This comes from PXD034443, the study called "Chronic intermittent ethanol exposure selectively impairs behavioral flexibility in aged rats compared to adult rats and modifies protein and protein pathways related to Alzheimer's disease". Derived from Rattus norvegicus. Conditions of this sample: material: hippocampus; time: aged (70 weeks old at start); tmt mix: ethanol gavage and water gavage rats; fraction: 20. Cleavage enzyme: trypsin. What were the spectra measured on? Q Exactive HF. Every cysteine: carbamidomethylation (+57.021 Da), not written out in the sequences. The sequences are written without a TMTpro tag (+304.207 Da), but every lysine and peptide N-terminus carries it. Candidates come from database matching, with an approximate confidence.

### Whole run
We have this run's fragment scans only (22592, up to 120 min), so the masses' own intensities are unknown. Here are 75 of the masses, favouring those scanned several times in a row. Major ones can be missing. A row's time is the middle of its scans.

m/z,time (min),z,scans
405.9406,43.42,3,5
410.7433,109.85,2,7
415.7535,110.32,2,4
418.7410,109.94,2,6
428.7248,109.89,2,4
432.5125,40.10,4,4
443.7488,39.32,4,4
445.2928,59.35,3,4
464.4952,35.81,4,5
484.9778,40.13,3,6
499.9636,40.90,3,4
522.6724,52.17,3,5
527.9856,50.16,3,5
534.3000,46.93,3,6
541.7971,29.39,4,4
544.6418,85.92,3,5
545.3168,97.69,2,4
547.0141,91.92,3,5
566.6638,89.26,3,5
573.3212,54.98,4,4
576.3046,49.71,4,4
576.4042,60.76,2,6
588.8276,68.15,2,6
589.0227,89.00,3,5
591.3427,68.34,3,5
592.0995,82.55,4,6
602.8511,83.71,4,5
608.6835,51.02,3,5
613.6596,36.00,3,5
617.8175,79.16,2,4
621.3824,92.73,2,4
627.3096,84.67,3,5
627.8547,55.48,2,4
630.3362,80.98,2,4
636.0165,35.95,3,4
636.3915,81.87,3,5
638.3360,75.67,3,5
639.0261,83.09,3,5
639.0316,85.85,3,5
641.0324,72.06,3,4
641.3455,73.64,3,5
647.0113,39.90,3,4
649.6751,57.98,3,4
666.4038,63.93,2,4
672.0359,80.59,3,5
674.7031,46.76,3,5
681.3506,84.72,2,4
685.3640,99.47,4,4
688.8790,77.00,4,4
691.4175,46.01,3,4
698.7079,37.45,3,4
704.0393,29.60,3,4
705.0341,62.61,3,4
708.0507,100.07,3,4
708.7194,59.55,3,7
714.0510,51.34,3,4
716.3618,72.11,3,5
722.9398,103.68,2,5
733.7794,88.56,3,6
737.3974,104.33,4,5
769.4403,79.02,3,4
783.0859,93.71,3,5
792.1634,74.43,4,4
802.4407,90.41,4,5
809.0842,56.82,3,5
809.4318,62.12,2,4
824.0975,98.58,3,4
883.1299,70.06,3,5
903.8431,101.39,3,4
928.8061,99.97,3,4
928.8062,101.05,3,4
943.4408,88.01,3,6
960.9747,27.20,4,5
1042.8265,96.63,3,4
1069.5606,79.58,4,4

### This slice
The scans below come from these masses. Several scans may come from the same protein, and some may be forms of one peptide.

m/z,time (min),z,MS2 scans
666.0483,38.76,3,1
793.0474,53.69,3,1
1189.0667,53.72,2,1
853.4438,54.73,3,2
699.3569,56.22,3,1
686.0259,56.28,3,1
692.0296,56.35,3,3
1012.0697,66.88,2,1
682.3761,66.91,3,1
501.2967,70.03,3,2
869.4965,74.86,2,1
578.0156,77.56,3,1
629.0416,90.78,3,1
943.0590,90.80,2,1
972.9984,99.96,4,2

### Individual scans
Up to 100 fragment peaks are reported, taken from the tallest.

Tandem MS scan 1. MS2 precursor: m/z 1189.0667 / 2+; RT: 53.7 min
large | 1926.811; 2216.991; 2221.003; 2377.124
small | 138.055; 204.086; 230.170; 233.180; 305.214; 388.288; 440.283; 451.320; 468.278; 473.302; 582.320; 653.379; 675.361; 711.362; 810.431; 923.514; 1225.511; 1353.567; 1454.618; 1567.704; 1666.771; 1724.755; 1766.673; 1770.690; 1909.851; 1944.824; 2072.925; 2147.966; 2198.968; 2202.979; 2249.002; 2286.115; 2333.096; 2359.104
Fragment matches:
mz,ion
305.214,cleaved tag
440.283,a(1)
451.320,y(1)
468.278,b(1)
582.320,b(2)
653.379,y(3)
711.362,b(3)
810.431,b(4)
923.514,b(5)
1225.511,y(7)
1353.567,y(8)
1454.618,y(9)
1567.704,y(10)
1666.771,y(11)
1724.755,b(11)
1909.851,y(13)
1926.811,b(13)
2377.124,prec
Top candidate: YNEVLTQCCTESDK + a sodium ion in place of a proton (+21.982 Da) (site open)
Reliability: probable
Runners-up: none
Source protein: Albumin (Alb, P02770)

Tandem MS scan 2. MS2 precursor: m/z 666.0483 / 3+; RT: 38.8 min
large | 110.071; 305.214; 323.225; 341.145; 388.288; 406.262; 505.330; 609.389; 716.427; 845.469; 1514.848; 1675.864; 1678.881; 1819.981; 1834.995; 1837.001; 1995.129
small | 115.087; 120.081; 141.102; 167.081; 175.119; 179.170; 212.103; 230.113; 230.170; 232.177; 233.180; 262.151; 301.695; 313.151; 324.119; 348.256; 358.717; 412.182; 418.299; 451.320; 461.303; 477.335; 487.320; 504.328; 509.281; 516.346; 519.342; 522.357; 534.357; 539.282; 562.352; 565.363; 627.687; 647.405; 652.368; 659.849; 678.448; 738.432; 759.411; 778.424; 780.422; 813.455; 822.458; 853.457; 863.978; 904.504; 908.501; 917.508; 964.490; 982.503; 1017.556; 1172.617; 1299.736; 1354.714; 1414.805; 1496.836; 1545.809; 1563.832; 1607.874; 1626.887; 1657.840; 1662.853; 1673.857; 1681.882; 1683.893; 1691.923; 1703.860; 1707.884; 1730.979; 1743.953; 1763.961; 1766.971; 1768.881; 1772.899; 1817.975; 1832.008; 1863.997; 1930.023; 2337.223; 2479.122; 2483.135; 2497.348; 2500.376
Fragment matches:
mz,ion
305.214,cleaved tag
406.262,b(1)
451.320,y(1)
519.342,b(2)
565.363,y(2)
647.405,b(3)
659.849,b(8)++
678.448,y(3)
904.504,b(5)
1172.617,b(7)-NH3
1545.809,b(10)
Top candidate: TLQQEREELNK
Reliability: probable
Runners-up: none
Source protein: Serine/threonine-protein kinase MRCK alpha (Cdc42bpa, O54874)

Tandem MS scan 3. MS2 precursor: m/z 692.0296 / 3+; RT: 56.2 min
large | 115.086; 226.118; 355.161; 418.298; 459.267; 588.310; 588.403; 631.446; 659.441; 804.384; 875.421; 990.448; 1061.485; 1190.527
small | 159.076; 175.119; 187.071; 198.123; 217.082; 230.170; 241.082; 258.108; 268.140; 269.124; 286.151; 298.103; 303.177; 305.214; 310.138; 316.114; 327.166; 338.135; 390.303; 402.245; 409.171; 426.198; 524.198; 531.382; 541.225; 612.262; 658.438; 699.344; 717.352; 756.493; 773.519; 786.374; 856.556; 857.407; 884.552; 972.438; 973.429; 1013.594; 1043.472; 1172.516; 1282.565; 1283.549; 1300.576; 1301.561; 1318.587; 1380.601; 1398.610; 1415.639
Fragment matches:
mz,ion
159.076,int. AS
175.119,y(1)
187.071,int. AD
198.123,int. PQ-CO
217.082,int. SE
226.118,int. PQ
258.108,int. QE
286.151,y(2)-NH3
298.103,int. EAD-H2O
303.177,y(2)
305.214,cleaved tag
316.114,int. EAD
355.161,int. PQE
390.303,a(1)
402.245,y(3)
418.298,b(1)
426.198,int. APQE
459.267,y(4)
531.382,b(2)
541.225,int. PQEAD
588.310,y(5)
588.403,b(3)
612.262,int. PQEADA
631.446,a(4)
659.441,b(4)
699.344,y(6)-H2O
717.352,y(6)
756.493,b(5)
786.374,y(7)-H2O
804.384,y(7)
856.556,a(6)
857.407,y(8)-H2O
875.421,y(8)
884.552,b(6)
972.438,y(9)-H2O
973.429,y(9)-NH3
990.448,y(9)
1013.594,b(7)
1043.472,y(10)-H2O
1061.485,y(10)
1172.516,y(11)-H2O
1190.527,y(11)
1300.576,y(12)-H2O
1301.561,y(12)-NH3
1318.587,y(12)
1398.610,y(13)-NH3
1415.639,y(13)
Top candidate: LLGAPQEADASEEGVQR
Reliability: secure
Runners-up: none
Source protein: Cystatin-C (Cst3, P14841)

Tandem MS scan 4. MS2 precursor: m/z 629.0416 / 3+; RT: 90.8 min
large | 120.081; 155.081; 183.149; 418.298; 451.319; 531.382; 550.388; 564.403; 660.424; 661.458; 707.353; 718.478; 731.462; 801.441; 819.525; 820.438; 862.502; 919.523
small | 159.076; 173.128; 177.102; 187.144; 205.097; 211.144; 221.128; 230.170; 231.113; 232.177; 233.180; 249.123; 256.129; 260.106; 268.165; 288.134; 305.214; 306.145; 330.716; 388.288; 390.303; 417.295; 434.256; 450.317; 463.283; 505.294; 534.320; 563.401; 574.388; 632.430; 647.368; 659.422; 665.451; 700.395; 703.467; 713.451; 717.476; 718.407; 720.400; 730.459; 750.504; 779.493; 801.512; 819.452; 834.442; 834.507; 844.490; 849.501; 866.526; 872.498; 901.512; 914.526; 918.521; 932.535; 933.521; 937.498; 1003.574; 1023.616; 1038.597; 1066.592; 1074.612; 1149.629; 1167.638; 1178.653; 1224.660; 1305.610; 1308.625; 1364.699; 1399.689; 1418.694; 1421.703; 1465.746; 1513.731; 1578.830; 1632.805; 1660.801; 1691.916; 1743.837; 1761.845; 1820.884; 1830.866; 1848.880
Fragment matches:
mz,ion
120.081,Imm-F
155.081,int. GP
159.076,int. TG
177.102,int. GF-CO
183.149,int. PL-CO
205.097,int. GF
211.144,int. PL
221.128,int. FT-CO
231.113,int. FT-H2O
249.123,int. FT
256.129,int. TGP
260.106,int. AMG
268.165,int. GPL
288.134,int. GFT-H2O
305.214,cleaved tag
306.145,int. GFT
390.303,a(1)
418.298,b(1)
451.319,y(1)
531.382,b(2)
564.403,y(2)
632.430,a(3)
660.424,b(3)
661.458,y(3)
703.467,a(4)
713.451,b(4)-H2O
718.478,y(4)
731.462,b(4)
801.512,y(5)-H2O
819.525,y(5)
834.507,a(5)
844.490,b(5)-H2O
862.502,b(5)
901.512,b(6)-H2O
919.523,b(6)
1023.616,y(7)
1038.597,a(7)
1066.592,b(7)
1149.629,b(8)-H2O
1167.638,b(8)
1224.660,b(9)
Top candidate: IIEAMGFTGPLK
Reliability: secure
Runners-up: none
Source protein: RCG37273, isoform CRA_a (Uqcc1, M0RAB6)

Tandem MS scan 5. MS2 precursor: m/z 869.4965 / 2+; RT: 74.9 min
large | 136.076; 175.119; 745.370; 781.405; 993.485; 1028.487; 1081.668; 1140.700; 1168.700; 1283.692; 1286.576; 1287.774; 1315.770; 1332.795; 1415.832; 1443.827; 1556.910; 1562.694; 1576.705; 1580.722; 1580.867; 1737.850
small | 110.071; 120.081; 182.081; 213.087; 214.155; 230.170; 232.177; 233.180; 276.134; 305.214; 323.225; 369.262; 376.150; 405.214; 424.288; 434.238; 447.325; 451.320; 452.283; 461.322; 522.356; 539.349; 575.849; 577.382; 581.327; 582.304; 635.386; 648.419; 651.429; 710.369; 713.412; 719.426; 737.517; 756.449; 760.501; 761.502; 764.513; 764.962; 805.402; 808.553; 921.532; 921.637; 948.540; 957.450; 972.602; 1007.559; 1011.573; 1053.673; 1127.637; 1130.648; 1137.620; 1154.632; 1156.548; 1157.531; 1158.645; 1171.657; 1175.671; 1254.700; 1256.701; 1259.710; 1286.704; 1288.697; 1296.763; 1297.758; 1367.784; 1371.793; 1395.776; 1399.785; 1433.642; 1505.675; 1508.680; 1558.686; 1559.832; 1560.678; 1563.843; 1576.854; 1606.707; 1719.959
Fragment matches:
mz,ion
120.081,Imm-F
136.076,Imm-Y
182.081,y(1)
305.214,cleaved tag
405.214,y(3)-H2O
575.849,b(5)-H2O++
713.412,b(7)-H2O++
737.517,b(1)
808.553,b(2)
921.637,b(3)
1053.673,a(4)
1081.668,b(4)
1140.700,a(5)
1168.700,b(5)
1287.774,a(6)
1297.758,b(6)-H2O
1315.770,b(6)
1415.832,a(7)
1443.827,b(7)
1556.910,b(8)
Top candidate: KALCSFQIY
Reliability: secure
Runners-up: none
Source protein: Cystatin-C (Cst3, P14841)

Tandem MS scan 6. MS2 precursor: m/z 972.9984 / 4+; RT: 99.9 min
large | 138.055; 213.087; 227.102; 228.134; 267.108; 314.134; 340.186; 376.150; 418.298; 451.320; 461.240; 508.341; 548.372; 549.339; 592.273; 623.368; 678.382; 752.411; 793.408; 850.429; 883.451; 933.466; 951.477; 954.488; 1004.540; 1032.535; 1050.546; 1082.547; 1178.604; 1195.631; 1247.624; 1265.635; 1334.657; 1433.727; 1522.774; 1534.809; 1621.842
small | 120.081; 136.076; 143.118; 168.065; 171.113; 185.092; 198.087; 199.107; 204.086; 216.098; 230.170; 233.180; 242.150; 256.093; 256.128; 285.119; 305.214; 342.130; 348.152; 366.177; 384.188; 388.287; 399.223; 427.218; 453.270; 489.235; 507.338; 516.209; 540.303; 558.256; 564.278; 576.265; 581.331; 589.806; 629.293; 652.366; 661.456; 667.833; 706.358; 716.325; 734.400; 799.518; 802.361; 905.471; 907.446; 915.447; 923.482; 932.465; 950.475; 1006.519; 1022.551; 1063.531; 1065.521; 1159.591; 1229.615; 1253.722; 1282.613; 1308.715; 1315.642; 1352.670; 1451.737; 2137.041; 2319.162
Fragment matches:
mz,ion
136.076,Imm-Y
143.118,int. VA-CO
171.113,int. VA
185.092,int. SP
198.087,int. QS-H2O
199.107,int. TP
213.087,int. PD
216.098,int. QS
227.102,int. PE
228.134,int. VQ
242.150,int. LQ
256.128,int. GTP
305.214,cleaved tag
314.134,int. TPD
340.186,int. PEI
376.150,int. PDY
418.298,b(1)
427.218,int. ISPE
451.320,y(1)
453.270,int. PEIL
461.240,int. YISP
489.235,int. PDYI
508.341,y(2)
549.339,b(2)
576.265,int. PDYIS
581.331,int. PEILQ
589.806,y(8)-NH3++
623.368,y(3)
652.366,int. PEILQA
678.382,b(3)
734.400,y(4)-H2O
752.411,y(4)
793.408,b(4)
850.429,b(5)
883.451,y(5)
923.482,a(6)
933.466,b(6)-H2O
951.477,b(6)
954.488,y(6)
1022.551,a(7)
1032.535,b(7)-H2O
1050.546,b(7)
1065.521,y(7)-NH3
1082.547,y(7)
1178.604,b(8)
1195.631,y(8)
1247.624,b(9)-H2O
1265.635,b(9)
1308.715,y(9)
1334.657,b(10)-H2O
1352.670,b(10)
1433.727,b(11)-H2O
1451.737,b(11)
1522.774,b(12)
1534.809,y(11)
1621.842,b(13)
2137.041,b(18)-H2O
Top candidate: LMEDGTVQSSVAVGTPDYISPEILQAMEDGK
Reliability: secure
Runners-up: none
Source protein: Serine/threonine-protein kinase MRCK alpha (Cdc42bpa, O54874)

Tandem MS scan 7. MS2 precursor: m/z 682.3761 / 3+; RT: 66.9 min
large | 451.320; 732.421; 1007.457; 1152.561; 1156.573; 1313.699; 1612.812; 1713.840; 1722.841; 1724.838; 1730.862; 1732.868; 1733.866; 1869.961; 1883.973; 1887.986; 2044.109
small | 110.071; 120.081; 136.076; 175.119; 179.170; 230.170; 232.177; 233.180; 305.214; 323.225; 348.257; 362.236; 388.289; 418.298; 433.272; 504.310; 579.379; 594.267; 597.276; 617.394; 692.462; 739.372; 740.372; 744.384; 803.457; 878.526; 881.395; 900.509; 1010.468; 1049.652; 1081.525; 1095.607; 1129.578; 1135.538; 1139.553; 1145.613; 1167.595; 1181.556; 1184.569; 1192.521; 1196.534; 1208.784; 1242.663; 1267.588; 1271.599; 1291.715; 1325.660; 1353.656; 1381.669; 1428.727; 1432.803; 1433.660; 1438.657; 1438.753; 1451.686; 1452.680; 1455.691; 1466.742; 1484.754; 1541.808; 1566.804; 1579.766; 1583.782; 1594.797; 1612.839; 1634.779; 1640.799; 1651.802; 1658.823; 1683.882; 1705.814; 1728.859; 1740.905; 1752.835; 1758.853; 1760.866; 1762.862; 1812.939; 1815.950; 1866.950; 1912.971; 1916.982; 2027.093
Fragment matches:
mz,ion
305.214,cleaved tag
362.236,b(1)
433.272,b(2)
451.320,y(1)
504.310,b(3)
579.379,y(2)
617.394,b(4)
692.462,y(3)
732.421,b(5)
803.457,b(6)
878.526,y(5)
1129.578,y(7)
1167.595,b(9)
1242.663,y(8)
1313.699,y(9)
1325.660,a(11)
1353.656,b(11)
1428.727,y(10)
1438.753,a(12)
1466.742,b(12)
1541.808,y(11)
1566.804,a(13)
1594.797,b(13)
1612.839,y(12)
1683.882,y(13)
Top candidate: GAAIDALNDGELQK with a sodium ion in place of a proton (+21.982 Da) (unlocalised)
Reliability: uncertain
Runners-up: none
Source protein: Hsc70-interacting protein (St13, P50503), if the peptide is right

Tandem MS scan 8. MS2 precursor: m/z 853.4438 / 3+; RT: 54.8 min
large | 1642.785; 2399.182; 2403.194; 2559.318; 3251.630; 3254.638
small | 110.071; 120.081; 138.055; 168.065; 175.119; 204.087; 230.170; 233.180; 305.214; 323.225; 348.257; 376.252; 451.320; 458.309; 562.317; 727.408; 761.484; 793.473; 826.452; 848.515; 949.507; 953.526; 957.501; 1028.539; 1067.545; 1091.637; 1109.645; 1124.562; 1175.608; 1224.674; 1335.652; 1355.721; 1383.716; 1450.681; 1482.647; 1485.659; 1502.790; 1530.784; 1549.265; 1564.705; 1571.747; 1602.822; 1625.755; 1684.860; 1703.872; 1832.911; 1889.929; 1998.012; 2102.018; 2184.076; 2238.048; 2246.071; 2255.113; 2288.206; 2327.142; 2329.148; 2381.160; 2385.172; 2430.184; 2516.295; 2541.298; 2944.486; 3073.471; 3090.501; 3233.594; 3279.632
Fragment matches:
mz,ion
120.081,Imm-F
175.119,y(1)
305.214,cleaved tag
348.257,a(1)
376.252,b(1)
458.309,y(4)
562.317,b(3)
727.408,y(7)
957.501,y(9)
1028.539,y(10)
1091.637,b(5)-H2O
1109.645,b(5)
1175.608,y(11)
1355.721,a(7)
1383.716,b(7)
1502.790,a(8)
1530.784,b(8)
1564.705,y(14)
1684.860,b(10)-H2O
Top candidate: AADKDNCFATEGPN[Deamidated]LVAR
Reliability: probable
Runners-up: none
Source protein: Albumin (Alb, P02770)

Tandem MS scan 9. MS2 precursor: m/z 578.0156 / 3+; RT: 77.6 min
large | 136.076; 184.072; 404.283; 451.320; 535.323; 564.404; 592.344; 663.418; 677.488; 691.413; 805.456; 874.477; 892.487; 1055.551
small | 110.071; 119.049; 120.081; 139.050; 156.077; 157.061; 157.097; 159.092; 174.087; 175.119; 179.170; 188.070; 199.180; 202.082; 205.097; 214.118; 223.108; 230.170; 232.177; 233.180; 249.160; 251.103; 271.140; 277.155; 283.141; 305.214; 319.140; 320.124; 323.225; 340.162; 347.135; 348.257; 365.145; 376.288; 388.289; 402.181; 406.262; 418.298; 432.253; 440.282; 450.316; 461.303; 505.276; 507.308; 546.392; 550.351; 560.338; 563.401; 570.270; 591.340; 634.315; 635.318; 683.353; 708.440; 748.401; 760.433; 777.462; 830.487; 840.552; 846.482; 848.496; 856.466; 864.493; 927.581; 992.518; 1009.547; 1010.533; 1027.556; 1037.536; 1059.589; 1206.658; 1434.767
Fragment matches:
mz,ion
136.076,Imm-Y
157.097,int. GV
174.087,int. NS-CO
184.072,int. NS-H2O
202.082,int. NS
214.118,int. VN
223.108,int. SY-CO
249.160,int. YI-CO
251.103,int. SY
271.140,int. GVN
277.155,int. YI
305.214,cleaved tag
347.135,int. NSY-H2O
365.145,int. NSY
376.288,a(1)
402.181,int. MGVN
404.283,b(1)
451.320,y(1)
535.323,b(2)
546.392,y(2)-H2O
564.404,y(2)
592.344,b(3)
663.418,a(4)
677.488,y(3)
691.413,b(4)
777.462,a(5)
805.456,b(5)
840.552,y(4)
864.493,a(6)
874.477,b(6)-H2O
892.487,b(6)
927.581,y(5)
1027.556,a(7)
1037.536,b(7)-H2O
1055.551,b(7)
Top candidate: VMGVNSYILK
Reliability: secure
Runners-up: none
Source protein: RCG37273, isoform CRA_a (Uqcc1, M0RAB6)

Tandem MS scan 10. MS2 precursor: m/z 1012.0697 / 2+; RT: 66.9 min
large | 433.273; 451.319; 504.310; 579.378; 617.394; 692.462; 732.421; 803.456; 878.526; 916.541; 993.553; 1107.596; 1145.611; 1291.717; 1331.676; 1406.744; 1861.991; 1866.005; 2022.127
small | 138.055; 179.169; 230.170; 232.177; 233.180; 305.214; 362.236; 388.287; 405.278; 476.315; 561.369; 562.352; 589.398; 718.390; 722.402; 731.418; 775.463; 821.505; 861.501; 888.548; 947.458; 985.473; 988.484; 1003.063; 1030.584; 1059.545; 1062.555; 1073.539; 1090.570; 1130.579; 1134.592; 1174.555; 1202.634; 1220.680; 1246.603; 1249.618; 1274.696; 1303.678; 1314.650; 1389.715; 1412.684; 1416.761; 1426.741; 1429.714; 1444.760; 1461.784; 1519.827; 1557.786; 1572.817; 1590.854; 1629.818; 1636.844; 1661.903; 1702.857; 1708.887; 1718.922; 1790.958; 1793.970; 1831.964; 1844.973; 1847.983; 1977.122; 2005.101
Fragment matches:
mz,ion
305.214,cleaved tag
362.236,b(1)
405.278,a(2)
433.273,b(2)
451.319,y(1)
476.315,a(3)
504.310,b(3)
561.369,y(2)-H2O
562.352,y(2)-NH3
579.378,y(2)
589.398,a(4)
617.394,b(4)
692.462,y(3)
732.421,b(5)
775.463,a(6)
803.456,b(6)
821.505,y(4)
861.501,y(5)-NH3
878.526,y(5)
888.548,a(7)
916.541,b(7)
993.553,y(6)
1003.063,prec-H2O++
1030.584,b(8)
1090.570,y(7)-NH3
1107.596,y(7)
1145.611,b(9)
1202.634,b(10)
1220.680,y(8)
1274.696,y(9)-NH3
1291.717,y(9)
1303.678,a(11)
1314.650,b(11)-NH3
1331.676,b(11)
1389.715,y(10)-NH3
1406.744,y(10)
1416.761,a(12)
1426.741,b(12)-H2O
1444.760,b(12)
1519.827,y(11)
1572.817,b(13)
1590.854,y(12)
1661.903,y(13)
Top candidate: GAAIDALNDGELQK
Reliability: secure
Runners-up: none
Source protein: Hsc70-interacting protein (St13, P50503)

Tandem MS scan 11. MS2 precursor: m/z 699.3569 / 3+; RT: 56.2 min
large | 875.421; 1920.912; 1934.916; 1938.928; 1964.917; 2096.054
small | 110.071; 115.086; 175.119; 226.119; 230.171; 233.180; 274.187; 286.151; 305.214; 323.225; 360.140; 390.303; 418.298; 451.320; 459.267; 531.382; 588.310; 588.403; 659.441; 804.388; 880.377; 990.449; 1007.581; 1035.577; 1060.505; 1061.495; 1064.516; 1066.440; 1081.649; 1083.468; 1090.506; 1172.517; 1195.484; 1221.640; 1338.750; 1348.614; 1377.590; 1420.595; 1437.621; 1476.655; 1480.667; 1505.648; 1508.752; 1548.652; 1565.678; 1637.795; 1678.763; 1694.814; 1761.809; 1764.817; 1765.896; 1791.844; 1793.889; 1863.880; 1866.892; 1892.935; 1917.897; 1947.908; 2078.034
Relative to scan 3, this peptide measures about 21.98 Da heavier. The peaks in common include scan 3's b(4), y(1), y(4), y(5), y(7), y(8), y(9) and y(10). Moved by the same mass: scan 3's b(7) to 1035.577, y(13) to 1437.621.
Fragment matches:
mz,ion
175.119,y(1)
226.119,int. GAP
286.151,y(2)-NH3
305.214,cleaved tag
390.303,a(1)
418.298,b(1)
459.267,y(4)
531.382,b(2)
588.310,y(5)
588.403,b(3)
659.441,b(4)
804.388,y(7)
875.421,y(8)
990.449,y(9)
1007.581,a(7)
1035.577,b(7)
1061.495,y(10)
1195.484,y(11)-NH3
1221.640,b(9)
1420.595,y(13)-NH3
1437.621,y(13)
1508.752,b(12)
1548.652,y(15)-NH3
1565.678,y(15)
1637.795,b(13)
1678.763,y(16)
1694.814,b(14)
1765.896,a(15)
1793.889,b(15)
2096.054,prec
Top candidate: LLGAPQEADASEEGVQR and a sodium ion in place of a proton (+21.982 Da), position not fixed by the fragments
Reliability: probable
Runners-up: none
Source protein: Cystatin-C (Cst3, P14841)

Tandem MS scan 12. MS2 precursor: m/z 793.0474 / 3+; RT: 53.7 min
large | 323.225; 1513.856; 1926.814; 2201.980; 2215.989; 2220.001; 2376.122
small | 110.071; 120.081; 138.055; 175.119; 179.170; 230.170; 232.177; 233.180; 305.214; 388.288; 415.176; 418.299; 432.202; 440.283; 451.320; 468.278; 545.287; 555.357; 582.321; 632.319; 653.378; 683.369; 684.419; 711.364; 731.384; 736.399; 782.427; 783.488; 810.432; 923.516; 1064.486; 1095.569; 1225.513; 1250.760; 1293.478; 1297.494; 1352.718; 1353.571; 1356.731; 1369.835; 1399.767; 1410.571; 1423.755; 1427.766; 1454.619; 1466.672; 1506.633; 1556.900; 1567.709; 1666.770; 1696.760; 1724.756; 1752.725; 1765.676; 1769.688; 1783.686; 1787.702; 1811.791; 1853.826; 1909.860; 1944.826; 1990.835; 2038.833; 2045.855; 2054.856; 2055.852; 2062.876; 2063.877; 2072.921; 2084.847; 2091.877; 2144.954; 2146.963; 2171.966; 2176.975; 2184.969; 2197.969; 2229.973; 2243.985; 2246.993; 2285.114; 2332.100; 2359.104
Fragment matches:
mz,ion
305.214,cleaved tag
440.283,a(1)
451.320,y(1)
468.278,b(1)
582.321,b(2)
653.378,y(3)
683.369,a(3)
711.364,b(3)
810.432,b(4)
923.516,b(5)
1225.513,y(7)
1353.571,y(8)
1454.619,y(9)
1567.709,y(10)
1666.770,y(11)
1696.760,a(11)
1724.756,b(11)
1811.791,b(12)
1909.860,y(13)
1926.814,b(13)
Top candidate: YNEVLTQCCTESDK and a sodium ion in place of a proton (+21.982 Da), position not fixed by the fragments
Reliability: uncertain
Runners-up: none
Source protein: Albumin (Alb, P02770), if the peptide is right

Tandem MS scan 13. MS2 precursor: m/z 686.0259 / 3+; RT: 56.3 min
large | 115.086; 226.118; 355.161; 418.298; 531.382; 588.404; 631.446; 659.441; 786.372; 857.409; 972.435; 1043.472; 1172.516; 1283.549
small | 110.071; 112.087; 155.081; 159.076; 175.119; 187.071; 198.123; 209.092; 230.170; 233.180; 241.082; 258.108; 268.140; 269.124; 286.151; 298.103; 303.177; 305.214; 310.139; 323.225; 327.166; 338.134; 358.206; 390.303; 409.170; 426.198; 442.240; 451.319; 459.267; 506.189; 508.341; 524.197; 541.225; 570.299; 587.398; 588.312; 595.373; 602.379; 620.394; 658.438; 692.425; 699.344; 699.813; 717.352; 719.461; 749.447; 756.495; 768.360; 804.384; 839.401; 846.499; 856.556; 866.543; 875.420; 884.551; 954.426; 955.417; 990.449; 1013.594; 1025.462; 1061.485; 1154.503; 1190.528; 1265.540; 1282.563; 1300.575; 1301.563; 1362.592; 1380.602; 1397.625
Fragment matches: none made
Top candidate: unassigned

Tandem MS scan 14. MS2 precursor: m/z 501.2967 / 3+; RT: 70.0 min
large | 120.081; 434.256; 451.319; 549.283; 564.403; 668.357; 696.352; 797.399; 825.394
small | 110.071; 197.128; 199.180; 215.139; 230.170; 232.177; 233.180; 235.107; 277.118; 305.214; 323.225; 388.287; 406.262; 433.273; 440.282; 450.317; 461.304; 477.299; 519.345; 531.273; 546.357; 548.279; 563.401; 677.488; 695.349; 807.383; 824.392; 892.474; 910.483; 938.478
Fragment matches:
mz,ion
120.081,Imm-F
277.118,int. FE
305.214,cleaved tag
406.262,a(1)
434.256,b(1)
451.319,y(1)
477.299,y(5)++
531.273,b(2)-H2O
549.283,b(2)
564.403,y(2)
668.357,a(3)
677.488,y(3)
696.352,b(3)
797.399,a(4)
807.383,b(4)-H2O
825.394,b(4)
910.483,a(5)
938.478,b(5)
Top candidate: EDFEILK
Reliability: uncertain
Runners-up: EDFEIIK - uncertain
Source protein: Serine/threonine-protein kinase MRCK alpha (Cdc42bpa, O54874) (or a close relative)

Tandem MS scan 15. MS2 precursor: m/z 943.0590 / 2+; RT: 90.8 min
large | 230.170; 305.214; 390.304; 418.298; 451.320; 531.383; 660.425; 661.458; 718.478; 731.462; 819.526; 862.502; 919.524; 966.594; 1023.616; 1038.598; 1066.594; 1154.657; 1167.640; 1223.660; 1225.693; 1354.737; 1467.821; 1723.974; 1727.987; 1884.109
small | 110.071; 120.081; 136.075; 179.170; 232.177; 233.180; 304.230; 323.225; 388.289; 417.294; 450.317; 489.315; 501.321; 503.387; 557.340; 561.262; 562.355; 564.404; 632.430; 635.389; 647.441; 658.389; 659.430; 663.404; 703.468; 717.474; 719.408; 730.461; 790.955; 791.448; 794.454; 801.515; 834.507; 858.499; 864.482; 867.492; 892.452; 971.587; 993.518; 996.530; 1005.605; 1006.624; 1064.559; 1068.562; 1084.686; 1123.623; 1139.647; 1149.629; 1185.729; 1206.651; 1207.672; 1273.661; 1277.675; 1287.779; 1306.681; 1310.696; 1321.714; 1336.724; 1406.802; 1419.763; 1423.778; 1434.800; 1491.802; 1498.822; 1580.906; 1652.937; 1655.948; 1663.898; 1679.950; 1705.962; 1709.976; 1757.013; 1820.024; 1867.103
The same neutral mass as scan 4, at another charge and at about the same time. Recurring here: that scan's b(7), b(8), y(1), y(2), y(3), y(4), y(5) and y(7).
Fragment matches:
mz,ion
120.081,Imm-F
305.214,cleaved tag
390.304,a(1)
418.298,b(1)
451.320,y(1)
503.387,a(2)
531.383,b(2)
564.404,y(2)
632.430,a(3)
660.425,b(3)
661.458,y(3)
703.468,a(4)
718.478,y(4)
731.462,b(4)
801.515,y(5)-H2O
819.526,y(5)
834.507,a(5)
862.502,b(5)
919.524,b(6)
966.594,y(6)
1005.605,y(7)-H2O
1023.616,y(7)
1038.598,a(7)
1066.594,b(7)
1139.647,a(8)
1149.629,b(8)-H2O
1154.657,y(8)
1167.640,b(8)
1206.651,b(9)-H2O
1207.672,y(9)-H2O
1225.693,y(9)
1321.714,b(10)
1336.724,y(10)-H2O
1354.737,y(10)
1406.802,a(11)
1434.800,b(11)
1467.821,y(11)
Top candidate: IIEAMGFTGPLK
Reliability: secure
Runners-up: none
Source protein: RCG37273, isoform CRA_a (Uqcc1, M0RAB6)

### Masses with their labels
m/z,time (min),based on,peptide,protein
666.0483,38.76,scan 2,TLQQEREELNK,Cdc42bpa
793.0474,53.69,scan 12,"YNEVLTQCCTESDK plus a sodium ion in place of a proton (+21.982 Da), site not determined (only a guess)","Alb, if the peptide is right"
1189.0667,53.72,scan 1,"YNEVLTQCCTESDK, carrying a sodium ion in place of a proton (+21.982 Da) at an undetermined site",Alb
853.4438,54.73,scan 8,AADKDNCFATEGPN[Deamidated]LVAR,Alb
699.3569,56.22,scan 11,"LLGAPQEADASEEGVQR and a sodium ion in place of a proton (+21.982 Da), position not fixed by the fragments",Cst3
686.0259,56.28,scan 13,unlabelled,-
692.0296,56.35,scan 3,LLGAPQEADASEEGVQR,Cst3
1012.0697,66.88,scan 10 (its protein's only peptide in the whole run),GAAIDALNDGELQK,St13 (rests on one peptide)
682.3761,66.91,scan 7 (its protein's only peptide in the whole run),"GAAIDALNDGELQK plus a sodium ion in place of a proton (+21.982 Da), site not determined (only a guess)","St13, if the peptide is right (rests on one peptide)"
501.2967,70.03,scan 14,EDFEILK (I or L uncertain),Cdc42bpa (or a close relative)
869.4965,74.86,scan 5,KALCSFQIY,Cst3
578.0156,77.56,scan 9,VMGVNSYILK,Uqcc1
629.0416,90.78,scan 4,IIEAMGFTGPLK,Uqcc1
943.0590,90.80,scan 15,IIEAMGFTGPLK,Uqcc1
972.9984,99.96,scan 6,LMEDGTVQSSVAVGTPDYISPEILQAMEDGK,Cdc42bpa

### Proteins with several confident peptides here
- Scans 1 and 8: 2 peptides of Albumin (Alb, P02770). These scans cover residues 185-198 and 585-602 of its 608 residues. Scan 12 may belong here too.
- Scans 2, 6 and 14: 3 peptides of Serine/threonine-protein kinase MRCK alpha (Cdc42bpa, O54874). These scans cover residues 75-81, 226-256 and 539-549 of its 1732 residues. 1 of the peptides could also come from a close relative.
- Scans 3, 5 and 11: 2 peptides of Cystatin-C (Cst3, P14841). These scans cover residues 29-45 and 114-122 of its 140 residues.
- Scans 4, 9 and 15: 2 peptides of RCG37273, isoform CRA_a (Uqcc1, M0RAB6). These scans cover residues 96-107 and 189-198 of its 299 residues.